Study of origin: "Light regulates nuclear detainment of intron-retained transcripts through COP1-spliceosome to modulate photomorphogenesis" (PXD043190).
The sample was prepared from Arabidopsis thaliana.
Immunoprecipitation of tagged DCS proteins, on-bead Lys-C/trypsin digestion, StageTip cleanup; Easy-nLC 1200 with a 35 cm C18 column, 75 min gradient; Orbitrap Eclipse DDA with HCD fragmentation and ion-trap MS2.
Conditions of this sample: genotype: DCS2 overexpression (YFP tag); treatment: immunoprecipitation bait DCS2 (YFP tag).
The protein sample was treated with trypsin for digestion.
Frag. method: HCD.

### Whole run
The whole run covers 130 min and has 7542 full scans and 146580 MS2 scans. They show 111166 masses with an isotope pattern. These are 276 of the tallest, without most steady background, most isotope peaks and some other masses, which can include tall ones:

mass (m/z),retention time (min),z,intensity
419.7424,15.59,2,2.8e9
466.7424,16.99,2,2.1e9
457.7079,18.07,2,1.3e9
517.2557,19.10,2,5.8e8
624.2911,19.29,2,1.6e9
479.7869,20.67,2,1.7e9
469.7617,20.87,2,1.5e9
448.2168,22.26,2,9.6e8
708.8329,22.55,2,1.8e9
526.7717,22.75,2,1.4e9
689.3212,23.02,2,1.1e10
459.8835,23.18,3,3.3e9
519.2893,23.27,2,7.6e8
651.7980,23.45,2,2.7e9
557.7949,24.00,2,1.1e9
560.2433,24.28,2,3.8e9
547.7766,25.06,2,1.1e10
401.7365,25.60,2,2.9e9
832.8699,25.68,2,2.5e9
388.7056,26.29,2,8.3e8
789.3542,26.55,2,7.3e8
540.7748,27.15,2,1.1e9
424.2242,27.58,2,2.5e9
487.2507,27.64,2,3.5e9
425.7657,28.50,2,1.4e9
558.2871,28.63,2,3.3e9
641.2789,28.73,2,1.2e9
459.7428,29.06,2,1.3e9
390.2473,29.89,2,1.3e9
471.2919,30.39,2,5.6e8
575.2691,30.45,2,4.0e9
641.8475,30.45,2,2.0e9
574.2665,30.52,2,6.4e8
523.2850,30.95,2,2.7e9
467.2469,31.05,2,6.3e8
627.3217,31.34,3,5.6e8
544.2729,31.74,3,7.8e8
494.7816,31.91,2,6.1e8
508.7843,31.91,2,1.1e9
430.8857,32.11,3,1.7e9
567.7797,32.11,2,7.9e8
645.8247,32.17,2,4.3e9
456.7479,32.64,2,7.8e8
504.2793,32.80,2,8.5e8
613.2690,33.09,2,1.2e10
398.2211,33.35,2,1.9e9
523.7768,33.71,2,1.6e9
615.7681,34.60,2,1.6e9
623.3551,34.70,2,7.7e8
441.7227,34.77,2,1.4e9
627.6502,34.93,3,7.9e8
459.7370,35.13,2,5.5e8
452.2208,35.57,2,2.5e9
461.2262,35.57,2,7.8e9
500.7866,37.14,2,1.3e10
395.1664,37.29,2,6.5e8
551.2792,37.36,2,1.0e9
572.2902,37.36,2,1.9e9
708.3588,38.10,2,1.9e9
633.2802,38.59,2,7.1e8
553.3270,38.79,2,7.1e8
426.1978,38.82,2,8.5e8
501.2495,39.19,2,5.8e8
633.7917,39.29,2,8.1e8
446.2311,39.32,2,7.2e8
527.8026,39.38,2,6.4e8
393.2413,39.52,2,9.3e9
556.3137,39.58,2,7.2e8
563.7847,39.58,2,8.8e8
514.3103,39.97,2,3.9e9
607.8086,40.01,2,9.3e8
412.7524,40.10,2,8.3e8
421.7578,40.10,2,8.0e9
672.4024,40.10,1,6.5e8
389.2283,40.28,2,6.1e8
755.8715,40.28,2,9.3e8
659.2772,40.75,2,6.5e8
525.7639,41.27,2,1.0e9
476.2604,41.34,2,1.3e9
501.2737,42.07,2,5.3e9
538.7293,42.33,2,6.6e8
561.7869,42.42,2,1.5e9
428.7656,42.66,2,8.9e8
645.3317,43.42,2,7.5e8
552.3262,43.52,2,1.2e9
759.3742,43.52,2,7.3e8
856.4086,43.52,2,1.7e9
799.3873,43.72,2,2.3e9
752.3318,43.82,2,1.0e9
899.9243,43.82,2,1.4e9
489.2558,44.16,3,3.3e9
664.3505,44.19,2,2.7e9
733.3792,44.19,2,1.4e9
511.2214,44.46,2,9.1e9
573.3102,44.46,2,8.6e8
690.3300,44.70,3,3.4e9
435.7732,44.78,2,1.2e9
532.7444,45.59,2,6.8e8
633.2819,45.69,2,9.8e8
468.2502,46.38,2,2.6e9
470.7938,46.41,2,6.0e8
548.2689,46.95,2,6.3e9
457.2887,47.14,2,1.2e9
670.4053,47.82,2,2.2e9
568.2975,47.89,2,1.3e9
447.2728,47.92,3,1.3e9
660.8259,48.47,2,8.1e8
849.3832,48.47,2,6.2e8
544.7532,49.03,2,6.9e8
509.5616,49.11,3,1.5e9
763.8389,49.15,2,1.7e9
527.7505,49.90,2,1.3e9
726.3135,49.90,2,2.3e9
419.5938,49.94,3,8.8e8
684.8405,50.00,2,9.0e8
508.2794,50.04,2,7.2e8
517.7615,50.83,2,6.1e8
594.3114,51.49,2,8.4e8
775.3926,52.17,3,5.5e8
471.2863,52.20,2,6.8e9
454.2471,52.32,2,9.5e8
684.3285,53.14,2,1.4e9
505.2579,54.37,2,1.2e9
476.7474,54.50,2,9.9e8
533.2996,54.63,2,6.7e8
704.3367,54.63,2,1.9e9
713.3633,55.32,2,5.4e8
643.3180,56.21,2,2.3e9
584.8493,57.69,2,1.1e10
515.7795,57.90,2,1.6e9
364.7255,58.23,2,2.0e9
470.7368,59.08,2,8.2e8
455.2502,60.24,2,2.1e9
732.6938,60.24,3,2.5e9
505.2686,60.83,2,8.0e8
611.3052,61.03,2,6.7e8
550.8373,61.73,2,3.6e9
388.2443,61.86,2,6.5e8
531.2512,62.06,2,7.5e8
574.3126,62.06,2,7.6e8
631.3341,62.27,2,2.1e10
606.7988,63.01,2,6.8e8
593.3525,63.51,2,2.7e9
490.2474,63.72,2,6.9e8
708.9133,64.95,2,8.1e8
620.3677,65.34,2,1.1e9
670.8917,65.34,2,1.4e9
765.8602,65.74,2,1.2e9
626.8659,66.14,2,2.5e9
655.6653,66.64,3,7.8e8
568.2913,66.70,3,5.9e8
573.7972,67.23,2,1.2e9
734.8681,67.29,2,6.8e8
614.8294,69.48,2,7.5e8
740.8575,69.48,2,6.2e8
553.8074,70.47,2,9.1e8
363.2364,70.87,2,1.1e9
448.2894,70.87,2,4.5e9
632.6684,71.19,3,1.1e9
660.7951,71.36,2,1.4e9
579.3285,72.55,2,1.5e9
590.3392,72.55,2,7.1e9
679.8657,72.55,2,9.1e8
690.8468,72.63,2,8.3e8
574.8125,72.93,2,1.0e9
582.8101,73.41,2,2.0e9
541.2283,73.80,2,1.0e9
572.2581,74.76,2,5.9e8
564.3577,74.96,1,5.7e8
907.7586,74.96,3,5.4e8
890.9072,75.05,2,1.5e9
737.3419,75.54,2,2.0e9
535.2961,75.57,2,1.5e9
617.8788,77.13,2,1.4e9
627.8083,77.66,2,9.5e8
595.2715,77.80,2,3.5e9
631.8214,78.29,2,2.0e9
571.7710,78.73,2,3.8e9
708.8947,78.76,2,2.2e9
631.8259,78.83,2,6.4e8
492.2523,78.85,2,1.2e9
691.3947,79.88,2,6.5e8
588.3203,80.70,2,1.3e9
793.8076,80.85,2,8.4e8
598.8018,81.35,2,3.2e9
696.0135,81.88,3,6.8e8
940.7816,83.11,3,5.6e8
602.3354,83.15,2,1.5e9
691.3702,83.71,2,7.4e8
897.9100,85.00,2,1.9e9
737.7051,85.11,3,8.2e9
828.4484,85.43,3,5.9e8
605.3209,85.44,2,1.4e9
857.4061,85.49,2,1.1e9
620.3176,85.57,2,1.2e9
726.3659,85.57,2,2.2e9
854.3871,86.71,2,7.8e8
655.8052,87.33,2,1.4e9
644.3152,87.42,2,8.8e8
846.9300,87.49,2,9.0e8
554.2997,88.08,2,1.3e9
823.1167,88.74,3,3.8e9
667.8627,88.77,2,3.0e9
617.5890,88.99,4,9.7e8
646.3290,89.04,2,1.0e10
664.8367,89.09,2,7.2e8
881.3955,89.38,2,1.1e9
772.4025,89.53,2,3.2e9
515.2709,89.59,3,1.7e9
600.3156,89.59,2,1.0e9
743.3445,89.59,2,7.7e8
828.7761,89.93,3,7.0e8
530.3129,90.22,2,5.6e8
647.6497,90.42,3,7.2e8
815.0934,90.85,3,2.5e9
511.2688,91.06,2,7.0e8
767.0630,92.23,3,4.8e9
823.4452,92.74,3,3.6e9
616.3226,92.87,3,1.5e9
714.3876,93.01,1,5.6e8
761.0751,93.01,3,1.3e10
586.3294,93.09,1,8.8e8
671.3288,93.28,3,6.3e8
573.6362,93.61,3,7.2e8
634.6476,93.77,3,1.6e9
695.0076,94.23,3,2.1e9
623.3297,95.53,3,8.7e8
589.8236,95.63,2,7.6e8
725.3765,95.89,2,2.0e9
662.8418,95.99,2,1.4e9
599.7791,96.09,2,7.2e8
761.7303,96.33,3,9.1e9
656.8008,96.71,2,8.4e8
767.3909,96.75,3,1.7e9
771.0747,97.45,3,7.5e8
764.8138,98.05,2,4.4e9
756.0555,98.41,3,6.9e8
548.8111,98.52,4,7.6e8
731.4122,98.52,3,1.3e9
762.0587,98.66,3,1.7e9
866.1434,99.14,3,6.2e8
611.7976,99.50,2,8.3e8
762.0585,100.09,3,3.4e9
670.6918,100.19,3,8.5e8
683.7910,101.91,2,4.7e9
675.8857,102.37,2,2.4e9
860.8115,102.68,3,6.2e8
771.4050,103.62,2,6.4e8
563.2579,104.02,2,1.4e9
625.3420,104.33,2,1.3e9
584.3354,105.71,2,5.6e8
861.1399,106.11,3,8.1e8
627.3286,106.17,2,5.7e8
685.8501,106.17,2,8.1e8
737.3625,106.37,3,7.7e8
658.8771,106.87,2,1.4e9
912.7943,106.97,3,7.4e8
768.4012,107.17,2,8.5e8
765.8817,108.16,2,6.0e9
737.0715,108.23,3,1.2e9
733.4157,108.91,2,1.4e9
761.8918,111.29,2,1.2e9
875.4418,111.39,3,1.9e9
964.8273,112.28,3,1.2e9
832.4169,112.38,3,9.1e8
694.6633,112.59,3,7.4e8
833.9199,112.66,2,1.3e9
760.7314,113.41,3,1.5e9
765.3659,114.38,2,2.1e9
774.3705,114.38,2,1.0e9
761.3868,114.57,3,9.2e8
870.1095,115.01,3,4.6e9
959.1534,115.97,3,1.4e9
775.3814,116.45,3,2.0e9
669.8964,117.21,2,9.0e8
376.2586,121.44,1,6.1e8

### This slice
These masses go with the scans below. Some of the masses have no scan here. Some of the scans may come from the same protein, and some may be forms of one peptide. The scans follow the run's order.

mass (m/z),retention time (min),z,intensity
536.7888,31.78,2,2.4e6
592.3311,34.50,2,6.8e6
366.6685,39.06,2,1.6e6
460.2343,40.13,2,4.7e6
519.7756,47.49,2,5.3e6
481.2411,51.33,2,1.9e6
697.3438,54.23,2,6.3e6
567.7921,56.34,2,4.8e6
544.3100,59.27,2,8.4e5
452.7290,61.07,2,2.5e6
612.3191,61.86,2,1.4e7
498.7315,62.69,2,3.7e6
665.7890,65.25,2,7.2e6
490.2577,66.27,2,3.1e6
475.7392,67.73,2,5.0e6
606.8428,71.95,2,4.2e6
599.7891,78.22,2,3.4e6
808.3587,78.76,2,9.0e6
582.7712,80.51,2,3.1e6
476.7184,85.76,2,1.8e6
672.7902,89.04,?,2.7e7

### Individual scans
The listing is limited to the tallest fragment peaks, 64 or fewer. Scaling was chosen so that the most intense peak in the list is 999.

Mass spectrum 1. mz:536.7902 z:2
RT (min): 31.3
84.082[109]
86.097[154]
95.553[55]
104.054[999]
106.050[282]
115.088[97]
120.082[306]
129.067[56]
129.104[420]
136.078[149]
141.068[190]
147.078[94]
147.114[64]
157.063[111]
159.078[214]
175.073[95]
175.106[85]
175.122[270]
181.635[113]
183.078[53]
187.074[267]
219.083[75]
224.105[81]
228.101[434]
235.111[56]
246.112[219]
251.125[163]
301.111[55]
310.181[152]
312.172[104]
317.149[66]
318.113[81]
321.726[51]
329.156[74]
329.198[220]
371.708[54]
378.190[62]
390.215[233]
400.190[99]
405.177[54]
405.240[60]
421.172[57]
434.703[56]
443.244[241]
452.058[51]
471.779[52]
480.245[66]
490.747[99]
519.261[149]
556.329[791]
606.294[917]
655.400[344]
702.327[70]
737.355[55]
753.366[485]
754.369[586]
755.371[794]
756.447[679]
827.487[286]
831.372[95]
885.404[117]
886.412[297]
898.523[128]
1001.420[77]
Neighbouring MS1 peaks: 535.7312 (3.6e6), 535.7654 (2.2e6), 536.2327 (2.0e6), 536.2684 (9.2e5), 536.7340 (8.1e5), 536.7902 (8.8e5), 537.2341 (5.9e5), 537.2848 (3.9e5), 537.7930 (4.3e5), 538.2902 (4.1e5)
Fragment annotation:
m/z 556.329: y5
m/z 756.447: y7
m/z 228.101: b3-H2O
m/z 655.400: y6
m/z 827.487: y8
m/z 175.122: y1
m/z 443.244: y4
m/z 329.198: y3
m/z 246.112: b3
m/z 86.097: immonium L/I
m/z 898.523: y9
m/z 157.063: b2-H2O
m/z 312.172: y3-NH3
m/z 400.190: b5-H2O
m/z 175.073: b2
m/z 147.078: a2
m/z 317.149: b4
m/z 405.240: y8-H2O(2+)
First choice: SSAATVLNPGR
Reliability: 0.99
Other candidates: none in contention
Source protein: Trafficking protein particle complex II-specific subunit 130 homolog (TRS130, F4K0C4)
Likely interfering peptide: ADMFSESQR (2+, m/z 535.73): b2 187.074, y3 390.215, y4 519.261, y5 606.294, y6 753.366

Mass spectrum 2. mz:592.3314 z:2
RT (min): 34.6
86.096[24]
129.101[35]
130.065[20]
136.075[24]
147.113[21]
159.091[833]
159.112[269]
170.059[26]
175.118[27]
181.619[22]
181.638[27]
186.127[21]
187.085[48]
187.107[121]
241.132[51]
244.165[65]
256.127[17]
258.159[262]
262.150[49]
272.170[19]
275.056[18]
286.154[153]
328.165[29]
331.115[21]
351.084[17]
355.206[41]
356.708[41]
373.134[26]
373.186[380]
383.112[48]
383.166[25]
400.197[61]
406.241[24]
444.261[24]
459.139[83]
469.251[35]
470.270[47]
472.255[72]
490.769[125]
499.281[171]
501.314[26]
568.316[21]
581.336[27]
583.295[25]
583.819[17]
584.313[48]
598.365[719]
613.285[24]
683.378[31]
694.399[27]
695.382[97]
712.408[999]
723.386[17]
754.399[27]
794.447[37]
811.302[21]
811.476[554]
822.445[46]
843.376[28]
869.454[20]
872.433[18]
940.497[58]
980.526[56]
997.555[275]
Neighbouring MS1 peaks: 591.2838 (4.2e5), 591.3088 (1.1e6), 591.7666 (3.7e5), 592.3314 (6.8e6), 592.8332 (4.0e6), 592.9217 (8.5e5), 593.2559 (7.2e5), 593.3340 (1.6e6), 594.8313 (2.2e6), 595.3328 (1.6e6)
Fragment annotation:
m/z 712.408: y6
m/z 159.091: immonium W
m/z 598.365: y5
m/z 811.476: y7
m/z 373.186: b3
m/z 997.555: y8
m/z 159.112: a2
m/z 258.159: int. VW-CO
m/z 499.281: y8(2+)
m/z 286.154: int. VW
m/z 490.769: y8-NH3(2+)
m/z 187.107: b2
m/z 695.382: y6-NH3
m/z 472.255: b4
m/z 244.165: y2
m/z 400.197: int. WVN
m/z 940.497: b8
m/z 980.526: y8-NH3
m/z 355.206: int. PTR
m/z 356.708: y6(2+)
m/z 794.447: y7-NH3
m/z 129.101: y1-H2O
m/z 469.251: int. NPTR
m/z 581.336: y5-NH3
m/z 694.399: y6-H2O
m/z 501.314: y4
m/z 444.261: a4
m/z 406.241: y7(2+)
m/z 147.113: y1
m/z 583.819: precursor-NH3(2+)
First choice: SVWVNPTRPK
Reliability: 0.99
Other candidates: none in contention
Source protein: Pentatricopeptide repeat-containing protein At5g46580, chloroplastic (At5g46580, Q9LS25)

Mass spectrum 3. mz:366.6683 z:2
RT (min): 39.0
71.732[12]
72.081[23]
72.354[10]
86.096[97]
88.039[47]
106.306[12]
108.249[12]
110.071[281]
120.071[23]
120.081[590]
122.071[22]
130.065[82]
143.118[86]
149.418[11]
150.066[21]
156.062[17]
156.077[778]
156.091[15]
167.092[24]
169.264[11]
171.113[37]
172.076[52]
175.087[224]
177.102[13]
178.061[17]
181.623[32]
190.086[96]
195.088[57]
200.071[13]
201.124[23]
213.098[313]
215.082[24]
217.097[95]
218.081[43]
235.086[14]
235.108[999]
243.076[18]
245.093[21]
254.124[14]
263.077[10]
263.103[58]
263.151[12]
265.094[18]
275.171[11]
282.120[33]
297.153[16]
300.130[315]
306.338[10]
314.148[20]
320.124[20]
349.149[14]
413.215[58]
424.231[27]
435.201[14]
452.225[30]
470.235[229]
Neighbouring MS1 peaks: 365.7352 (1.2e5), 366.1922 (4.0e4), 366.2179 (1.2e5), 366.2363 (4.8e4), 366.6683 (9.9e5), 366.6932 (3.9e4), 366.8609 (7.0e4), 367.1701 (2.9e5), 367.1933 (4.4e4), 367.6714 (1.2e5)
Fragment annotation:
m/z 235.108: a2
m/z 156.077: y1
m/z 120.081: immonium F
m/z 300.130: y3
m/z 213.098: y2
m/z 110.071: immonium H
m/z 470.235: y5
m/z 86.096: immonium L/I
m/z 143.118: int. GL-CO
m/z 263.103: b2
m/z 413.215: y4
m/z 195.088: y2-H2O
m/z 88.039: a1
m/z 171.113: int. GL
m/z 282.120: y3-H2O
m/z 452.225: y5-H2O
m/z 201.124: int. LS
m/z 245.093: b2-H2O
m/z 320.124: b3
First choice: DFGLSGH
Reliability: 0.95
Other candidates: none in contention
Source protein: Small ribosomal subunit protein uS14c (rps14, P56804)

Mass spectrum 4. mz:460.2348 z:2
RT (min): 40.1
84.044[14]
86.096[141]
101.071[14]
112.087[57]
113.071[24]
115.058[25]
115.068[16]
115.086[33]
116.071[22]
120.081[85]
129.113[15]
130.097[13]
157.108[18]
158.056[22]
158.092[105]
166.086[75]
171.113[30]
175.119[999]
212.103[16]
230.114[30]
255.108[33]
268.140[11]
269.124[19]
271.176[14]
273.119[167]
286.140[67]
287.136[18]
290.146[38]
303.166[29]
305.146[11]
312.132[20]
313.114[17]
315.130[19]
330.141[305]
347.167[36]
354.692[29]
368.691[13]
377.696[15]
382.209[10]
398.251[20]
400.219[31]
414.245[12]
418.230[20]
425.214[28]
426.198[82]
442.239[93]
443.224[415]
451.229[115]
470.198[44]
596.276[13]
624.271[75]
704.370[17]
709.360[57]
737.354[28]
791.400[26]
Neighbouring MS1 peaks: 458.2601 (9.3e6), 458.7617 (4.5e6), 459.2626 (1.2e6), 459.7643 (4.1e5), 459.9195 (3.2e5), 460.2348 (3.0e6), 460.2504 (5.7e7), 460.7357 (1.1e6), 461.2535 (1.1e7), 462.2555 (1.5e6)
Fragment annotation:
m/z 86.096: immonium L/I
m/z 451.229: precursor-H2O(2+)
m/z 120.081: immonium F
m/z 166.086: y1
m/z 624.271: b6-NH3
m/z 112.087: immonium R-NH3
m/z 470.198: b4-NH3
m/z 737.354: b7-NH3
m/z 791.400: y7
m/z 313.114: b3-H2O
m/z 704.370: y6
m/z 377.696: b7(2+)
m/z 129.113: immonium R
m/z 84.044: immonium Q-NH3
m/z 101.071: a1
m/z 368.691: b7-H2O(2+)
First choice: QSDRPGIF
Reliability: 0.60
Other candidates: none in contention
Source protein: Pentatricopeptide repeat-containing protein At5g46580, chloroplastic (At5g46580, Q9LS25), if the peptide is right

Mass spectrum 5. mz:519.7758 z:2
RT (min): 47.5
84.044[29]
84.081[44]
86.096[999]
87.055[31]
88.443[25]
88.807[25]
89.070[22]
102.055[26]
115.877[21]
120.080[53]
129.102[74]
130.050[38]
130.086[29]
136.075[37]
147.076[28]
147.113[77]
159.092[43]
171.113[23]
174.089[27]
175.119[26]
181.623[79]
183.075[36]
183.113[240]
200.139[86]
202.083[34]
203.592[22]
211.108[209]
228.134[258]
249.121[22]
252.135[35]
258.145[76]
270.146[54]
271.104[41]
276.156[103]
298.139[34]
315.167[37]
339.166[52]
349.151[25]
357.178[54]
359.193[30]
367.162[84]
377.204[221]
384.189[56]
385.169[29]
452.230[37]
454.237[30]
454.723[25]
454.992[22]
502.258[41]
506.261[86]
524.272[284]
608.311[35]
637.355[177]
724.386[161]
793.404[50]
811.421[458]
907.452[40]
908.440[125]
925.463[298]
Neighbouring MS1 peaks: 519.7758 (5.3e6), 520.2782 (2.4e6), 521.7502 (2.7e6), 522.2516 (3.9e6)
Fragment annotation:
m/z 86.096: immonium L/I
m/z 811.421: y7
m/z 925.463: y8
m/z 524.272: y4
m/z 228.134: b2
m/z 377.204: y3
m/z 211.108: b2-NH3
m/z 637.355: y5
m/z 724.386: y6
m/z 908.440: y8-NH3
m/z 276.156: y2
m/z 200.139: a2
m/z 506.261: y4-H2O
m/z 147.113: y1
m/z 258.145: y2-H2O
m/z 129.102: y1-H2O
m/z 384.189: b4-H2O
m/z 120.080: immonium F
m/z 793.404: y7-H2O
m/z 84.081: immonium K-NH3
m/z 907.452: y8-H2O
m/z 315.167: b3
m/z 202.083: int. NS
m/z 298.139: b3-NH3
m/z 87.055: immonium N
m/z 359.193: y3-H2O
m/z 84.044: immonium E-H2O
m/z 385.169: b4-NH3
m/z 130.086: y1-NH3
m/z 174.089: int. NS-CO
m/z 102.055: immonium E
m/z 454.723: y8-NH3(2+)
m/z 249.121: int. FT
First choice: LNSSIFTEK
Reliability: 0.99
Other candidates: none in contention
Source protein: Pentatricopeptide repeat-containing protein At5g46580, chloroplastic (At5g46580, Q9LS25)

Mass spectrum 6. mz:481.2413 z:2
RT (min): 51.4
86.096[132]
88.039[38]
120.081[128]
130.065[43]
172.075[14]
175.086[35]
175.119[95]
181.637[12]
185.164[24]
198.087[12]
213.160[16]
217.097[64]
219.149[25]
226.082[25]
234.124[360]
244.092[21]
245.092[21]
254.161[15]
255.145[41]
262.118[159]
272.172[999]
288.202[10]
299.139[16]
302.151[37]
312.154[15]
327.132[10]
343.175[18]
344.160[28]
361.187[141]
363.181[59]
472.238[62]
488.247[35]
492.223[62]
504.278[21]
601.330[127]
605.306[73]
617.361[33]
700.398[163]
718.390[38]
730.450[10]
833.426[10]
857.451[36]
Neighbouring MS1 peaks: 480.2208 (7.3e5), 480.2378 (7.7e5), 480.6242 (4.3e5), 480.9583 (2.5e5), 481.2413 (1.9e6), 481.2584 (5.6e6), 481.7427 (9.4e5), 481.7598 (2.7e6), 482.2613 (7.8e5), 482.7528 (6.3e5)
Fragment annotation:
m/z 86.096: immonium L/I
m/z 175.119: y1
m/z 605.306: y5
m/z 492.223: y4
m/z 472.238: precursor-H2O(2+)
m/z 363.181: y3
m/z 718.390: y6
m/z 88.039: immonium D
m/z 226.082: b2-H2O
m/z 244.092: b2
First choice: QDILEGMR
Reliability: 0.99
Other candidates: none in contention
Source protein: Trafficking protein particle complex II-specific subunit 130 homolog (TRS130, F4K0C4)
Likely interfering peptide: NFVITDPR (2+, m/z 481.26): b2 262.118, y2 272.172, b3 361.187, y4 488.247, y5 601.330, y6 700.398

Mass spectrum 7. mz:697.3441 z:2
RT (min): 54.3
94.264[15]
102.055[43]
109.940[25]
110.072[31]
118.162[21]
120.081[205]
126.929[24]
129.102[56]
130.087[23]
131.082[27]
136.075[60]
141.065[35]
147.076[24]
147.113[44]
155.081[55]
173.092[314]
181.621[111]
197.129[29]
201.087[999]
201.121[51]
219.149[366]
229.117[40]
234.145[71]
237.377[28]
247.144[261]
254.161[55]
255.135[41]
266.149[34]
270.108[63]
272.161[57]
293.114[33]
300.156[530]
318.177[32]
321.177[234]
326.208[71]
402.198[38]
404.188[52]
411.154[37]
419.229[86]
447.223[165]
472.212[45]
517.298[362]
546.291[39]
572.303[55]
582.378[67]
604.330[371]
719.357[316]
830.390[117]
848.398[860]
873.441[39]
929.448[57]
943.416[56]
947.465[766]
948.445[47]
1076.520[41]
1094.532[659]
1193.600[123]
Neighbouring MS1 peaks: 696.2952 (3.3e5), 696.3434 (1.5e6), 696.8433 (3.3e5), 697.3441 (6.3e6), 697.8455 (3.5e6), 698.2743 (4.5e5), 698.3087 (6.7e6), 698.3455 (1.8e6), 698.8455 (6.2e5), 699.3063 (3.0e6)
Fragment annotation:
m/z 201.087: b2
m/z 848.398: y8
m/z 947.465: y9
m/z 1094.532: y10
m/z 300.156: b3
m/z 604.330: y6
m/z 219.149: int. VF-CO
m/z 517.298: y5
m/z 719.357: y7
m/z 173.092: a2
m/z 247.144: int. VF
m/z 321.177: y3
m/z 120.081: immonium F
m/z 447.223: b4
m/z 1193.600: y11
m/z 830.390: y8-H2O
m/z 419.229: a4
m/z 234.145: y2
m/z 272.161: a3
m/z 929.448: y9-H2O
m/z 129.102: y1-H2O
m/z 147.113: y1
m/z 102.055: immonium E
m/z 1076.520: y10-H2O
m/z 229.117: int. EV
m/z 546.291: b5
m/z 197.129: int. PV
m/z 130.087: y1-NH3
First choice: AEVFVEDSPVSSK
Reliability: 0.99
Other candidates: none in contention
Source protein: Trafficking protein particle complex II-specific subunit 130 homolog (TRS130, F4K0C4)

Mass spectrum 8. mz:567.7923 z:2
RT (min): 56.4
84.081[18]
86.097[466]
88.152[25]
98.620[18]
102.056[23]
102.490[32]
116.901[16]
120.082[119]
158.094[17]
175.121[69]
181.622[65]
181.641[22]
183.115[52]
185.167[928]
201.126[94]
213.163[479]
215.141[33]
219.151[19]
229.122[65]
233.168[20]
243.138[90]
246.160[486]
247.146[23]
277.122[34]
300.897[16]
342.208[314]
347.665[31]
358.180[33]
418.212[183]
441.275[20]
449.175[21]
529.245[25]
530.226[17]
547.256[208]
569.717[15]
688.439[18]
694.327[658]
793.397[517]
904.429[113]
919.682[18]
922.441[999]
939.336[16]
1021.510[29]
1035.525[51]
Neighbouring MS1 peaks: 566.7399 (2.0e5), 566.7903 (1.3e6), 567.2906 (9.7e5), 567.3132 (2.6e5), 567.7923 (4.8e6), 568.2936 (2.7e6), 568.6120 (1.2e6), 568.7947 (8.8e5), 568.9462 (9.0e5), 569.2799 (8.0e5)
Fragment annotation:
m/z 922.441: y8
m/z 185.167: a2
m/z 694.327: y6
m/z 793.397: y7
m/z 246.160: y2
m/z 213.163: b2
m/z 86.097: immonium L/I
m/z 342.208: b3
m/z 547.256: y5
m/z 418.212: y4
m/z 120.082: immonium F
m/z 904.429: y8-H2O
m/z 201.126: int. EV-CO
m/z 243.138: int. IE
m/z 175.121: y1
m/z 229.122: int. EV
m/z 1035.525: y9
m/z 277.122: int. FE
m/z 215.141: int. IE-CO
m/z 347.665: y6(2+)
m/z 529.245: y5-H2O
m/z 102.056: immonium E
m/z 247.146: int. VF
m/z 449.175: int. FEGD
m/z 441.275: b4
m/z 219.151: int. VF-CO
m/z 158.094: y1-NH3
m/z 530.226: y5-NH3
First choice: VIEVFEGDAR
Reliability: 0.99
Other candidates: none in contention
Source protein: UspA domain-containing protein (C24_LOCUS11137, A0A5S9X7V0)

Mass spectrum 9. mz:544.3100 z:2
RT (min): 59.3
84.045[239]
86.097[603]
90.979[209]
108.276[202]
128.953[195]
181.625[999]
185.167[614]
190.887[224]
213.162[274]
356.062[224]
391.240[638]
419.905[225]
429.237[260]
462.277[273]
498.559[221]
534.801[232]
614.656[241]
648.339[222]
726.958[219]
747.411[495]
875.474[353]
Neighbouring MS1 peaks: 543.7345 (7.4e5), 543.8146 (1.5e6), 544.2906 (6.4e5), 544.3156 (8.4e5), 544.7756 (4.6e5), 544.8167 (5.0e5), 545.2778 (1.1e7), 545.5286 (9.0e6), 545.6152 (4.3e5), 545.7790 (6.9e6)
Fragment annotation:
m/z 391.240: y3
m/z 185.167: a2
m/z 86.097: immonium L/I
m/z 747.411: y7
m/z 875.474: y8
m/z 213.162: b2
m/z 462.277: y4
m/z 429.237: y8-H2O(2+)
m/z 84.045: immonium Q-NH3
m/z 648.339: y6
First choice: IVQVDAAPFK
Reliability: 0.99
Other candidates: none in contention
Source protein: Small ribosomal subunit protein eS8z (RPS8A, Q93VG5) (or a close relative)

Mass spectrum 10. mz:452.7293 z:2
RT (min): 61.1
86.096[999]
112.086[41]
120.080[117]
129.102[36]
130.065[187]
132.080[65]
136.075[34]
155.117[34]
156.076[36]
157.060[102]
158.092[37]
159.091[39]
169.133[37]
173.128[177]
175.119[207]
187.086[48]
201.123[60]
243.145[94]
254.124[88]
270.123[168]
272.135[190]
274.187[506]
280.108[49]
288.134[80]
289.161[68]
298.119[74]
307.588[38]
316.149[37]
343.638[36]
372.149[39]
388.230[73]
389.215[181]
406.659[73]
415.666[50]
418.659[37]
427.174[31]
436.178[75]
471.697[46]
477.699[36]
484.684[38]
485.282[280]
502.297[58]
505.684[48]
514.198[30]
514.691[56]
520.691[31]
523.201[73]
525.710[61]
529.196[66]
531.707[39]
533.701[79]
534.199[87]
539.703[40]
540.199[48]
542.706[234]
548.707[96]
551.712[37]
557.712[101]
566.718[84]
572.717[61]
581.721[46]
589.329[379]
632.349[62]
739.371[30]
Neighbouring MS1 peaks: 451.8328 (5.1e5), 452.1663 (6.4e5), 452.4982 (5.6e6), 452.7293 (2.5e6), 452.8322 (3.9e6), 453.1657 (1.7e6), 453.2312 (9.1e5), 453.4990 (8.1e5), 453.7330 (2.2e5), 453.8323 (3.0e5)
Fragment annotation:
m/z 86.096: immonium L/I
m/z 274.187: y2
m/z 589.329: y5
m/z 175.119: y1
m/z 389.215: y3
m/z 288.134: a2
m/z 298.119: b2-H2O
m/z 502.297: y4
m/z 112.086: immonium R-NH3
m/z 159.091: immonium W
m/z 316.149: int. SLD
m/z 158.092: y1-NH3
First choice: EWSLDVR
Reliability: 0.90
Other candidates: none in contention
Source protein: Pentatricopeptide repeat-containing protein At5g46580, chloroplastic (At5g46580, Q9LS25)

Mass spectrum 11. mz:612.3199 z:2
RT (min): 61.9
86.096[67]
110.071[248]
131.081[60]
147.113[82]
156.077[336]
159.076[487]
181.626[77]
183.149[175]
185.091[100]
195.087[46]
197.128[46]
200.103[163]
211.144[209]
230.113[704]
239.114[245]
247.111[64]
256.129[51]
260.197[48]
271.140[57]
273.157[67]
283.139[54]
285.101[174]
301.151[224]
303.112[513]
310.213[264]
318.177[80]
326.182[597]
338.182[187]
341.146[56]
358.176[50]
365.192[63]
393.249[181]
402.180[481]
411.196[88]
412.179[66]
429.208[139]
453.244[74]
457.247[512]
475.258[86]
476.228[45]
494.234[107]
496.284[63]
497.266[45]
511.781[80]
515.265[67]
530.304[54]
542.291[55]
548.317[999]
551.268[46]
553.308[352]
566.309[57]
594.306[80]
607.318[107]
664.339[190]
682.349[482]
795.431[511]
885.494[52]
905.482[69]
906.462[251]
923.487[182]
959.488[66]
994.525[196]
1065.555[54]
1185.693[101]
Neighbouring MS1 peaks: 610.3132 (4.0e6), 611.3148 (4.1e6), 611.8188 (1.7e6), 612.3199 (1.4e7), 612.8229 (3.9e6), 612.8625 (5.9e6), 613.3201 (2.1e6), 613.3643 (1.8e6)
Fragment annotation:
m/z 230.113: b3
m/z 326.182: y3
m/z 795.431: y8
m/z 159.076: b2
m/z 682.349: y7
m/z 553.308: y6
m/z 906.462: y9-NH3
m/z 110.071: immonium H
m/z 301.151: b4
m/z 994.525: y10
m/z 664.339: y7-H2O
m/z 923.487: y9
m/z 200.103: int. AQ
m/z 429.208: b5
m/z 411.196: b5-H2O
m/z 453.244: y9-H2O(2+)
m/z 905.482: y9-H2O
m/z 273.157: a4
m/z 86.096: immonium L/I
m/z 412.179: b5-NH3
m/z 496.284: y5
m/z 365.192: int. GGIH
m/z 131.081: a2
m/z 271.140: int. AAQ
m/z 542.291: b6
m/z 283.139: b4-H2O
m/z 1065.555: y11
m/z 195.087: int. HG
First choice: TGAAQIEGGIHGL
Reliability: 0.99
Other candidates: none in contention
Source protein: Inosine-5'-monophosphate dehydrogenase 2 (At1g16350, Q9SA34)

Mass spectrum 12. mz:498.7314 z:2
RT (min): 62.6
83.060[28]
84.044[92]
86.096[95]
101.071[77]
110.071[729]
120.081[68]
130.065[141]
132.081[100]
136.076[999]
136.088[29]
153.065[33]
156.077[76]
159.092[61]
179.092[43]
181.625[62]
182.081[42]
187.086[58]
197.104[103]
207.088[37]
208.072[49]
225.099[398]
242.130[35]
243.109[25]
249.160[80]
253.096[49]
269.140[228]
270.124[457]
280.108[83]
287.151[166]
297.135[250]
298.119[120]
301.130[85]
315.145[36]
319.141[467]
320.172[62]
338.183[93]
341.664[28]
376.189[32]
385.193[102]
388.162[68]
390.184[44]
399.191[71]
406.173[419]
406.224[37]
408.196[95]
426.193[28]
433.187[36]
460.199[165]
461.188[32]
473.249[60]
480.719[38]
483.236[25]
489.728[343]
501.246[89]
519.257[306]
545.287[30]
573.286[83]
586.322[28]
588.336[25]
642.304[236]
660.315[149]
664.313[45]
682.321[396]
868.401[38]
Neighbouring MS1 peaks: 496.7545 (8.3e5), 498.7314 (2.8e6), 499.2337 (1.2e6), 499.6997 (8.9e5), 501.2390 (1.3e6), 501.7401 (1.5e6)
Fragment annotation:
m/z 136.076: immonium Y
m/z 110.071: immonium H
m/z 319.141: y2
m/z 406.173: y3
m/z 225.099: int. SH
m/z 682.321: y5
m/z 489.728: precursor-H2O(2+)
m/z 519.257: y4
m/z 297.135: b2-H2O
m/z 287.151: a2
m/z 460.199: b3-H2O
m/z 660.315: b5-H2O
m/z 298.119: b2-NH3
m/z 197.104: int. SH-CO
m/z 408.196: b6(2+)
m/z 86.096: immonium L/I
m/z 338.183: int. LSH
m/z 84.044: immonium Q-NH3
m/z 501.246: y4-H2O
m/z 301.130: y2-H2O
m/z 573.286: b4-H2O
m/z 101.071: a1
m/z 399.191: b6-H2O(2+)
m/z 388.162: y3-H2O
m/z 320.172: int. LSH-H2O
m/z 159.092: immonium W
m/z 664.313: y5-H2O
m/z 182.081: y1
m/z 868.401: y6
m/z 207.088: int. SH-H2O
m/z 315.145: b2
m/z 461.188: b3-NH3
m/z 341.664: y5(2+)
First choice: QWYLSHY
Reliability: 0.99
Other candidates: none in contention
Source protein: Small ribosomal subunit protein eS8z (RPS8A, Q93VG5)

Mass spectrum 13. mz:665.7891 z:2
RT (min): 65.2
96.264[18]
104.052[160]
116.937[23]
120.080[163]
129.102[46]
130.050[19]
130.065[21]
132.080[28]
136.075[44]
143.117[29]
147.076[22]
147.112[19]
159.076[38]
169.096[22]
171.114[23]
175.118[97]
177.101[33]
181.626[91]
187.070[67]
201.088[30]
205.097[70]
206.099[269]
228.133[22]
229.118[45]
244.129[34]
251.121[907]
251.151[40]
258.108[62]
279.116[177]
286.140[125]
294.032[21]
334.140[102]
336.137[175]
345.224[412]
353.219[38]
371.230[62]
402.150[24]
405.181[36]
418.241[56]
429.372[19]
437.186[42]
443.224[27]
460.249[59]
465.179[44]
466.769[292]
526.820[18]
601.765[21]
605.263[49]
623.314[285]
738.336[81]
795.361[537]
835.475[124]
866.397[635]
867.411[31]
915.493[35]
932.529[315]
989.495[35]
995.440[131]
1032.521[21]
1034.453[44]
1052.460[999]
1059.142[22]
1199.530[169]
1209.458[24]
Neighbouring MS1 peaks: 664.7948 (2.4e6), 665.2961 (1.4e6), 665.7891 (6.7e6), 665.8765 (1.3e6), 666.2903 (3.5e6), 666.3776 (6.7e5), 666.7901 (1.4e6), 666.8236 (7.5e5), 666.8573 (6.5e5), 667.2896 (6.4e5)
Fragment annotation:
m/z 1052.460: y10
m/z 251.121: a2
m/z 866.397: y8
m/z 795.361: y7
m/z 345.224: y3
m/z 623.314: y5
m/z 279.116: b2
m/z 336.137: b3
m/z 1199.530: y11
m/z 120.080: immonium F
m/z 104.052: immonium M
m/z 995.440: y9
m/z 286.140: int. DGI
m/z 334.140: int. FGE
m/z 175.118: y1
m/z 738.336: y6
m/z 205.097: int. FG
m/z 187.070: int. GE
m/z 258.108: int. GEA
m/z 460.249: y4
m/z 136.075: immonium Y
m/z 1034.453: y10-H2O
m/z 465.179: b4
m/z 437.186: a4
m/z 159.076: int. GE-CO
m/z 177.101: int. FG-CO
m/z 201.088: int. EA
m/z 143.117: int. GI-CO
m/z 443.224: y4-NH3
m/z 171.114: int. GI
First choice: MFGEAGDYDGIR
Reliability: 0.99
Other candidates: none in contention
Source protein: Pentatricopeptide repeat-containing protein At5g46580, chloroplastic (At5g46580, Q9LS25)

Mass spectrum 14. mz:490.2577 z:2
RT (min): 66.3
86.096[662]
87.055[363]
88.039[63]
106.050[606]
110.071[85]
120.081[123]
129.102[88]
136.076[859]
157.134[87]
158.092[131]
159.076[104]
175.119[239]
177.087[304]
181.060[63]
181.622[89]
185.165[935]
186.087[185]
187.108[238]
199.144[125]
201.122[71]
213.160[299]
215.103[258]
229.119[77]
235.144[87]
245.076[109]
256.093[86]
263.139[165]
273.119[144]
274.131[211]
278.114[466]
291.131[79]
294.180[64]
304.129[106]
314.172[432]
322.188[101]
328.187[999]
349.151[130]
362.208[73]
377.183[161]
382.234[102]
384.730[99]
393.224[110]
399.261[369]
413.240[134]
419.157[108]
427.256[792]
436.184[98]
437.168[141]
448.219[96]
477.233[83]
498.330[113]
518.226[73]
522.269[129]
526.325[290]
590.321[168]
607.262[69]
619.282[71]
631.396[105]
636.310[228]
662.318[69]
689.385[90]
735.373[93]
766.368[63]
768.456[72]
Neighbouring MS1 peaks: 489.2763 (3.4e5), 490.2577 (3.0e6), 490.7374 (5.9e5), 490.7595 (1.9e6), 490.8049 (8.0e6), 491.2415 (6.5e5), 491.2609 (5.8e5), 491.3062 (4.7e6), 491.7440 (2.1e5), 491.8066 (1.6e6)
Fragment annotation:
m/z 328.187: b3
m/z 185.165: a2
m/z 136.076: immonium Y
m/z 427.256: b4
m/z 86.096: immonium L/I
m/z 106.050: y1
m/z 278.114: int. YN
m/z 314.172: int. DVV
m/z 399.261: a4
m/z 87.055: immonium N
m/z 177.087: y2
m/z 213.160: b2
m/z 526.325: b5
m/z 215.103: int. DV
m/z 187.108: int. DV-CO
m/z 186.087: int. NA
m/z 263.139: int. VY
m/z 377.183: int. VYN
m/z 273.119: y3-H2O
m/z 437.168: y4-NH3
m/z 158.092: int. NA-CO
m/z 349.151: int. YNA
m/z 199.144: int. VV
m/z 498.330: a5
m/z 159.076: y2-H2O
m/z 436.184: y4-H2O
m/z 448.219: int. VYNA
m/z 689.385: b6
m/z 235.144: int. VY-CO
m/z 477.233: int. DVVY
m/z 291.131: y3
m/z 229.119: int. LD
m/z 362.208: int. VVY
m/z 201.122: int. LD-CO
m/z 88.039: y1-H2O
First choice: VLDVVYNAS
Reliability: 0.99
Other candidates: none in contention
Source protein: Small ribosomal subunit protein eS8z (RPS8A, Q93VG5)

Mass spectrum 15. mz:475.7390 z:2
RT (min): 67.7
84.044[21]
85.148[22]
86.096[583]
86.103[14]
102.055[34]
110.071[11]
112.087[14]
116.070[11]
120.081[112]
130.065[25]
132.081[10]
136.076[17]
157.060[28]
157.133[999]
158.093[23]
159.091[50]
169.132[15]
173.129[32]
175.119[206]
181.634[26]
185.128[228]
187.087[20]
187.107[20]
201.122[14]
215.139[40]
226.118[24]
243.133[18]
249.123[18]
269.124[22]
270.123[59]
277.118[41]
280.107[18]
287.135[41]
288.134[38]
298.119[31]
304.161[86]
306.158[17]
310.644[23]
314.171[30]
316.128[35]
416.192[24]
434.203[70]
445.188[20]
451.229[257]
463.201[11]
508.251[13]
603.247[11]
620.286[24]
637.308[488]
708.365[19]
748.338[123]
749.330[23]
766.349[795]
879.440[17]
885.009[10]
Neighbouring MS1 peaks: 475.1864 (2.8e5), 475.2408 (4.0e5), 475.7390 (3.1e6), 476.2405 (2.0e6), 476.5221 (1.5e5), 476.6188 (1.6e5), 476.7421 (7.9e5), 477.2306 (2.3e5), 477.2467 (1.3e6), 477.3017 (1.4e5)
Fragment annotation:
m/z 157.133: a2
m/z 766.349: y5
m/z 86.096: immonium L/I
m/z 637.308: y4
m/z 451.229: y3
m/z 185.128: b2
m/z 175.119: y1
m/z 748.338: y5-H2O
m/z 120.081: immonium F
m/z 304.161: y2
m/z 434.203: y3-NH3
m/z 159.091: immonium W
m/z 277.118: int. FE
m/z 287.135: y2-NH3
m/z 215.139: int. IE-CO
m/z 288.134: int. EW-CO
m/z 316.128: int. EW
m/z 102.055: immonium E
m/z 298.119: int. EW-H2O
m/z 314.171: b3
m/z 620.286: y4-NH3
m/z 749.330: y5-NH3
m/z 158.093: y1-NH3
m/z 310.644: y4-NH3(2+)
m/z 84.044: immonium E-H2O
m/z 249.123: int. FE-CO
m/z 243.133: int. IE
m/z 879.440: y6
m/z 112.087: immonium R-NH3
First choice: AIEWFER
Reliability: 0.99
Other candidates: none in contention
Source protein: Pentatricopeptide repeat-containing protein At5g46580, chloroplastic (At5g46580, Q9LS25)

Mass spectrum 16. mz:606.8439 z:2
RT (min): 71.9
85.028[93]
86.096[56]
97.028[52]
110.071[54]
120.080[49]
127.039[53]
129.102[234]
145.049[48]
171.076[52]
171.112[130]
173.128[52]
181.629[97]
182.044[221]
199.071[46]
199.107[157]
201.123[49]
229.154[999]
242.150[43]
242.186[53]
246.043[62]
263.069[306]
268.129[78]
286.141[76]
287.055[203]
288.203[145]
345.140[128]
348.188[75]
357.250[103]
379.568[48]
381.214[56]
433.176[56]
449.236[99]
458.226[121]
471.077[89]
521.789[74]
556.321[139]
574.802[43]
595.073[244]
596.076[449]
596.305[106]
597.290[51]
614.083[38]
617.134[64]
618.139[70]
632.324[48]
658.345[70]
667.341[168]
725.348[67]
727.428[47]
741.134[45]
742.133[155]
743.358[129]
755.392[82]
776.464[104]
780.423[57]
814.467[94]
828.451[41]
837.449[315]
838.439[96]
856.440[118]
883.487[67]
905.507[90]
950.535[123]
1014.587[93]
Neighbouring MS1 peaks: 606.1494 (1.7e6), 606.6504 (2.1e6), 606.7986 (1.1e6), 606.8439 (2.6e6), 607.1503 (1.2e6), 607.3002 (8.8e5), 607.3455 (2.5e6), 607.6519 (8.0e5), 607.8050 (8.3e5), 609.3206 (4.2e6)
Fragment annotation:
m/z 229.154: y2
m/z 199.107: b2
m/z 556.321: y10(2+)
m/z 171.112: a2
m/z 743.358: b7
m/z 345.140: int. SEQ
m/z 458.226: int. LSEQ
m/z 856.440: b8
m/z 357.250: y3
m/z 838.439: b8-H2O
m/z 814.467: y7
m/z 1014.587: y9
m/z 268.129: b3-H2O
m/z 286.141: b3
m/z 725.348: b7-H2O
m/z 381.214: b4-H2O
m/z 86.096: immonium L/I
m/z 597.290: b6-H2O
m/z 727.428: y6
m/z 828.451: a8
First choice: TPSLSEQLKPL
Reliability: 0.99
Other candidates: none in contention
Source protein: Pentatricopeptide repeat-containing protein At5g46580, chloroplastic (At5g46580, Q9LS25)

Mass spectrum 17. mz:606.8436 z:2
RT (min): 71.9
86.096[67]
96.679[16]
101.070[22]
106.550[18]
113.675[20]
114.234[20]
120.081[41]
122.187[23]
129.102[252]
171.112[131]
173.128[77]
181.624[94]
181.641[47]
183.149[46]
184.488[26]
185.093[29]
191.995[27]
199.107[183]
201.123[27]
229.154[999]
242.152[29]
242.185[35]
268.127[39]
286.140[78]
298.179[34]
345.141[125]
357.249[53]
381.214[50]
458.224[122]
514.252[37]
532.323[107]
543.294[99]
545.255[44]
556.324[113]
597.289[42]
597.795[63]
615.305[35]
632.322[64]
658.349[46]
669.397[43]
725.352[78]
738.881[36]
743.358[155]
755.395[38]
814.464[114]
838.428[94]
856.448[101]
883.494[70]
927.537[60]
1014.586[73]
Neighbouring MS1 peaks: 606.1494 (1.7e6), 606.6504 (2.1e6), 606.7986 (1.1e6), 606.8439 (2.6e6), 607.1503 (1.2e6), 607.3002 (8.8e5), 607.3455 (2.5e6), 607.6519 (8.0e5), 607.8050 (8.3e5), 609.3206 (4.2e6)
The same precursor as scan 16 and at about the same time. Recurring here: scan 16's b3, b7, b8, y2, y3, y7, y9 and y10(2+).
Fragment annotation:
m/z 229.154: y2
m/z 199.107: b2
m/z 743.358: b7
m/z 171.112: a2
m/z 345.141: int. SEQ
m/z 458.224: int. LSEQ
m/z 814.464: y7
m/z 556.324: y10(2+)
m/z 856.448: b8
m/z 838.428: b8-H2O
m/z 725.352: b7-H2O
m/z 286.140: b3
m/z 173.128: int. SL-CO
m/z 1014.586: y9
m/z 86.096: immonium L/I
m/z 927.537: y8
m/z 357.249: y3
m/z 381.214: b4-H2O
m/z 597.289: b6-H2O
m/z 268.127: b3-H2O
m/z 514.252: int. PSLSE
m/z 242.185: int. LK
m/z 615.305: b6
m/z 298.179: int. PSL
m/z 242.152: int. QL
m/z 185.093: int. PS
m/z 201.123: int. SL
m/z 101.070: immonium Q
First choice: TPSLSEQLKPL
Reliability: 0.99
Other candidates: none in contention
Source protein: Pentatricopeptide repeat-containing protein At5g46580, chloroplastic (At5g46580, Q9LS25)

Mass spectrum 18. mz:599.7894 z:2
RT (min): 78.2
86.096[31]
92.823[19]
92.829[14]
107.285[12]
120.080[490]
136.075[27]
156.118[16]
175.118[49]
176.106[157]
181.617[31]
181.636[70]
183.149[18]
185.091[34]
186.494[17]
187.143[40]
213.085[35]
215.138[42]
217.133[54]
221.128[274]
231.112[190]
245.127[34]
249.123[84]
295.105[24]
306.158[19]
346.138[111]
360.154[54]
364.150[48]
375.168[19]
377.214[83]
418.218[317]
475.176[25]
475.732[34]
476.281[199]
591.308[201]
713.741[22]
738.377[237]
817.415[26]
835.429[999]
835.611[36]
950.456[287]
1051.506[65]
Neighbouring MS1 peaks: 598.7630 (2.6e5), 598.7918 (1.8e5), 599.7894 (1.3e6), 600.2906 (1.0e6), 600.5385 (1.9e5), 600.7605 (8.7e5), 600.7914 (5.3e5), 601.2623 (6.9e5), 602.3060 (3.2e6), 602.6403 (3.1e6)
Fragment annotation:
m/z 835.429: y7
m/z 120.080: immonium F
m/z 418.218: y7(2+)
m/z 950.456: y8
m/z 221.128: a2
m/z 738.377: y6
m/z 591.308: y5
m/z 476.281: y4
m/z 231.112: b2-H2O
m/z 346.138: b3-H2O
m/z 249.123: b2
m/z 377.214: y3
m/z 1051.506: y9
m/z 217.133: int. PF-CO
m/z 360.154: int. DPF
m/z 175.118: y1
m/z 364.150: b3
m/z 213.085: int. DP
m/z 475.732: y8(2+)
m/z 185.091: int. DP-CO
m/z 245.127: int. PF
m/z 817.415: y7-H2O
First choice: FTDPFDVTTR
Reliability: 0.99
Other candidates: none in contention
Source protein: Trafficking protein particle complex II-specific subunit 130 homolog (TRS130, F4K0C4)

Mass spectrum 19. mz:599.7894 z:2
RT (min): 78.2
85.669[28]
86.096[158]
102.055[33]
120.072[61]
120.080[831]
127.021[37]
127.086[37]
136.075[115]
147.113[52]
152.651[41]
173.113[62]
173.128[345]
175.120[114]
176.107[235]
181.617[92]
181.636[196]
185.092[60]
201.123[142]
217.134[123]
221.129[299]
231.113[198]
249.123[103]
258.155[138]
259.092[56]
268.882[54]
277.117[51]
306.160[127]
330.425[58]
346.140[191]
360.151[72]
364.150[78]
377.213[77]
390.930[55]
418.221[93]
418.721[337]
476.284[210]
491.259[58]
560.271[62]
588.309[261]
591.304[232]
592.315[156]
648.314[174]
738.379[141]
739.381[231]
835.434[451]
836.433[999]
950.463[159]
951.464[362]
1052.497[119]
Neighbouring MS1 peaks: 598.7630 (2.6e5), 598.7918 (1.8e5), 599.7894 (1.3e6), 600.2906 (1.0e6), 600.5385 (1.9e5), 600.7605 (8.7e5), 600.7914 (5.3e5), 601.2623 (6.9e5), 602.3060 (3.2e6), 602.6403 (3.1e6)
The same precursor as scan 18 and at about the same time. Recurring here: that scan's y1, y3, y4, y5, y6, y7, y7(2+) and y8.
Fragment annotation:
m/z 120.080: immonium F
m/z 835.434: y7
m/z 221.129: a2
m/z 591.304: y5
m/z 476.284: y4
m/z 231.113: b2-H2O
m/z 346.140: b3-H2O
m/z 950.463: y8
m/z 738.379: y6
m/z 258.155: y2-H2O
m/z 175.120: y1
m/z 249.123: b2
m/z 418.221: y7(2+)
m/z 364.150: b3
m/z 377.213: y3
m/z 560.271: int. PFDVT
First choice: FTDPFDVTTR
Reliability: 0.99
Other candidates: none in contention
Source protein: Trafficking protein particle complex II-specific subunit 130 homolog (TRS130, F4K0C4)

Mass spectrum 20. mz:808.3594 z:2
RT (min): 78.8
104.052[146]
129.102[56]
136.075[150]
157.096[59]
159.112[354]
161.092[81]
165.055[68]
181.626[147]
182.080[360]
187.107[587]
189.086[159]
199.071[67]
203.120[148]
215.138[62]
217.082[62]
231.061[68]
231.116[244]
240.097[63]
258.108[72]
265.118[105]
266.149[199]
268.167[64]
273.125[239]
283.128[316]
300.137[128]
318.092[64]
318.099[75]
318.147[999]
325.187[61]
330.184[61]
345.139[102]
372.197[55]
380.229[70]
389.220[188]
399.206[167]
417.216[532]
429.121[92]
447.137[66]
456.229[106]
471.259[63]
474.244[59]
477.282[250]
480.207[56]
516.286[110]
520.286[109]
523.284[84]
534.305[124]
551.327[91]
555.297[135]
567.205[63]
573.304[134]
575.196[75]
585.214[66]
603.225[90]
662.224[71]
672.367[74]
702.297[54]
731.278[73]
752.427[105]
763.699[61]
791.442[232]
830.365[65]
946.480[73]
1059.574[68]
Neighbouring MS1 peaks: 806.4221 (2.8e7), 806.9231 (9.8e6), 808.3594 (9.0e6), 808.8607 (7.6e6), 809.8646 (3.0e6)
Fragment annotation:
m/z 318.147: b3
m/z 187.107: b2
m/z 417.216: b4
m/z 182.080: y1
m/z 159.112: a2
m/z 283.128: y2
m/z 231.116: int. VM
m/z 389.220: a4
m/z 399.206: b4-H2O
m/z 189.086: int. ST
m/z 136.075: immonium Y
m/z 203.120: int. VM-CO
m/z 104.052: immonium M
m/z 555.297: b6-H2O
m/z 573.304: b6
m/z 300.137: b3-H2O
m/z 516.286: b5
m/z 265.118: y2-H2O
m/z 345.139: int. SEQ
m/z 161.092: int. ST-CO
m/z 672.367: b7
m/z 258.108: int. EQ
m/z 231.061: int. DD
m/z 199.071: int. SE-H2O
m/z 447.137: int. DDSE
m/z 318.092: int. DDS
m/z 240.097: int. EQ-H2O
m/z 217.082: int. SE
m/z 330.184: int. VMV
m/z 157.096: int. VG
m/z 480.207: y4-H2O
m/z 129.102: int. VG-CO
First choice: SVMVVGVDDSEQSTY
Reliability: 0.99
Other candidates: none in contention
Source protein: UspA domain-containing protein (C24_LOCUS11137, A0A5S9X7V0)

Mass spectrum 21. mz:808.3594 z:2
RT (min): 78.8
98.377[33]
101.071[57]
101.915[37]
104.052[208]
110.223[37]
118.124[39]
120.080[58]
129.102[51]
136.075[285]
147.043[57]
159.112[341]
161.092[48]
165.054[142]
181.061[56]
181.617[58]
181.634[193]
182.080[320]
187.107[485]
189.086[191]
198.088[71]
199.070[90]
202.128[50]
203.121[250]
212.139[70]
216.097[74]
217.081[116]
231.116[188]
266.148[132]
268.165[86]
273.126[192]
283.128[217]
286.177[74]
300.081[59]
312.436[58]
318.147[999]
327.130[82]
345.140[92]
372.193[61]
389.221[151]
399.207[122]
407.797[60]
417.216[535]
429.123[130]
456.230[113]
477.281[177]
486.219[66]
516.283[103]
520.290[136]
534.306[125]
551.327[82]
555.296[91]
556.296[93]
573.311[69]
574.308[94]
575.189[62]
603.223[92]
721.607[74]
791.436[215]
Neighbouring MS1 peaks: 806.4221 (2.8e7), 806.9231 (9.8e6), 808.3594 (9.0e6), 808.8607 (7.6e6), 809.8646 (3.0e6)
The same precursor as scan 20 and at about the same time. Shared peaks include scan 20's b2, b3, b4, b5, b6, y1 and y2.
Fragment annotation:
m/z 318.147: b3
m/z 417.216: b4
m/z 187.107: b2
m/z 159.112: a2
m/z 182.080: y1
m/z 136.075: immonium Y
m/z 203.121: int. VM-CO
m/z 283.128: y2
m/z 104.052: immonium M
m/z 189.086: int. ST
m/z 231.116: int. VM
m/z 389.221: a4
m/z 399.207: b4-H2O
m/z 217.081: int. SE
m/z 516.283: b5
m/z 345.140: int. SEQ
m/z 555.296: b6-H2O
m/z 199.070: int. SE-H2O
m/z 327.130: int. SEQ-H2O
m/z 216.097: int. QS
m/z 198.088: int. QS-H2O
m/z 573.311: b6
m/z 101.071: immonium Q
m/z 161.092: int. ST-CO
First choice: SVMVVGVDDSEQSTY
Reliability: 0.99
Other candidates: none in contention
Source protein: UspA domain-containing protein (C24_LOCUS11137, A0A5S9X7V0)

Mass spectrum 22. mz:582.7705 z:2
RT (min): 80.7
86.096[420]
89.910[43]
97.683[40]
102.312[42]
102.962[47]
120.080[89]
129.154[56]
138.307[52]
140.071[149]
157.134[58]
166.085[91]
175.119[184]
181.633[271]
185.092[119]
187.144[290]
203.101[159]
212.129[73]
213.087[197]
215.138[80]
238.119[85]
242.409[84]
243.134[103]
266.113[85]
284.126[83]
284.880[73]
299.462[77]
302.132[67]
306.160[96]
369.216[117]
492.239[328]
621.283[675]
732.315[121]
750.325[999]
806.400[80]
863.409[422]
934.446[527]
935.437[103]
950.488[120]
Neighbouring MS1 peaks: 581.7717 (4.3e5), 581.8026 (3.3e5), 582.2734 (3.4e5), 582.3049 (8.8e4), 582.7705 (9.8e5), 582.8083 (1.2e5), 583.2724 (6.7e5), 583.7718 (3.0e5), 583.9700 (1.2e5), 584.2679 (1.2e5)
Fragment annotation:
m/z 750.325: y5
m/z 621.283: y4
m/z 934.446: y7
m/z 863.409: y6
m/z 86.096: immonium L/I
m/z 492.239: y3
m/z 213.087: b2-H2O
m/z 175.119: y1
m/z 203.101: a2
m/z 732.315: y5-H2O
m/z 243.134: int. LE
m/z 306.160: y2
m/z 284.126: b3-H2O
m/z 215.138: int. LE-CO
m/z 302.132: b3
First choice: ETALEEWMR
Reliability: 0.99
Other candidates: none in contention
Source protein: Pentatricopeptide repeat-containing protein At5g46580, chloroplastic (At5g46580, Q9LS25)

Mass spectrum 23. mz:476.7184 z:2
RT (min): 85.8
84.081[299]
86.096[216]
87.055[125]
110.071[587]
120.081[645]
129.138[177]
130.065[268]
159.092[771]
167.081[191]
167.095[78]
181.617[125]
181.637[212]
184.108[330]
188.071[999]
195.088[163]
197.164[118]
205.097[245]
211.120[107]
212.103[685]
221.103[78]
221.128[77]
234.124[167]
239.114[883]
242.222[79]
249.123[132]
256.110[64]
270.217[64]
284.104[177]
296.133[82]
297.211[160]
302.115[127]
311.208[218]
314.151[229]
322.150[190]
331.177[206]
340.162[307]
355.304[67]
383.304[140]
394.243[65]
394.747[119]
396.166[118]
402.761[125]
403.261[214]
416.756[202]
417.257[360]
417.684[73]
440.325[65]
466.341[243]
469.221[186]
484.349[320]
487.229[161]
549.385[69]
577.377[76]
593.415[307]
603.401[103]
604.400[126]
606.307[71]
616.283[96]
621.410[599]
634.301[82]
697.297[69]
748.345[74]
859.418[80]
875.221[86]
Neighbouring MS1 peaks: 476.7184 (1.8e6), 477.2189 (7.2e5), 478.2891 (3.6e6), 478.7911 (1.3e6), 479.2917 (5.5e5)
Fragment annotation:
m/z 239.114: b2
m/z 159.092: immonium W
m/z 120.081: immonium F
m/z 110.071: immonium H
m/z 340.162: b3
m/z 205.097: y1
m/z 322.150: b3-H2O
m/z 469.221: b4-H2O
m/z 487.229: b4
m/z 302.115: y2-NH3
m/z 87.055: immonium N
m/z 211.120: a2
m/z 616.283: b5-H2O
m/z 634.301: b5
m/z 221.103: b2-H2O
m/z 748.345: b6
m/z 417.684: y6-NH3(2+)
m/z 606.307: a5
m/z 697.297: y5-NH3
First choice: THTFFNW
Reliability: 0.95
Other candidates: none in contention
Source protein: Pentatricopeptide repeat-containing protein At5g46580, chloroplastic (At5g46580, Q9LS25)

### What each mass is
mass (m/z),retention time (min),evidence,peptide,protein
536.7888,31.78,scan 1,SSAATVLNPGR,TRS130
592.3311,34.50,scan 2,SVWVNPTRPK,At5g46580
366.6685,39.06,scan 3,DFGLSGH,rps14
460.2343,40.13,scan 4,QSDRPGIF (uncertain),"At5g46580, if the peptide is right"
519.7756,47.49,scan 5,LNSSIFTEK,At5g46580
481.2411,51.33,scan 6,QDILEGMR,TRS130
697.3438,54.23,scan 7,AEVFVEDSPVSSK,TRS130
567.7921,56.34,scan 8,VIEVFEGDAR,UspA domain-containing protein (A0A5S9X7V0)
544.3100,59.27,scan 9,IVQVDAAPFK,RPS8A (or a close relative)
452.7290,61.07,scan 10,EWSLDVR,At5g46580
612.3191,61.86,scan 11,TGAAQIEGGIHGL,At1g16350
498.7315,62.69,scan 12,QWYLSHY,RPS8A
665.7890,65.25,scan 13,MFGEAGDYDGIR,At5g46580
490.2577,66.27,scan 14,VLDVVYNAS,RPS8A
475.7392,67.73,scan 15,AIEWFER,At5g46580
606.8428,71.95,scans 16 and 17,TPSLSEQLKPL,At5g46580
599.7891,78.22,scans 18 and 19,FTDPFDVTTR,TRS130
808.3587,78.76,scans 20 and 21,SVMVVGVDDSEQSTY,UspA domain-containing protein (A0A5S9X7V0)
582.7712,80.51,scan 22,ETALEEWMR,At5g46580
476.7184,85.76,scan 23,THTFFNW,At5g46580
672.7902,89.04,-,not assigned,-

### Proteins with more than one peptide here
- Scans 1, 6, 7, 18 and 19: 4 peptides of Trafficking protein particle complex II-specific subunit 130 homolog (TRS130, F4K0C4). These scans cover residues 751-761, 893-905, 954-961 and 985-994 of its 1259 residues.
- Scans 2, 5, 10, 13, 15, 16, 17, 22 and 23: 8 peptides of Pentatricopeptide repeat-containing protein At5g46580, chloroplastic (At5g46580, Q9LS25). These scans cover residues 62-72, 90-99, 129-137, 169-175, 240-246, 300-311, 611-617 and 625-633 of its 711 residues. Scan 4 may belong here too.
- Scans 8, 20 and 21: 2 peptides of UspA domain-containing protein (C24_LOCUS11137, A0A5S9X7V0). These scans cover residues 8-22 and 132-141 of its 196 residues.
- Scans 9, 12 and 14: 3 peptides of Small ribosomal subunit protein eS8z (RPS8A, Q93VG5). These scans cover residues 79-87 and 102-118 of its 222 residues. 1 of the peptides could also come from a close relative.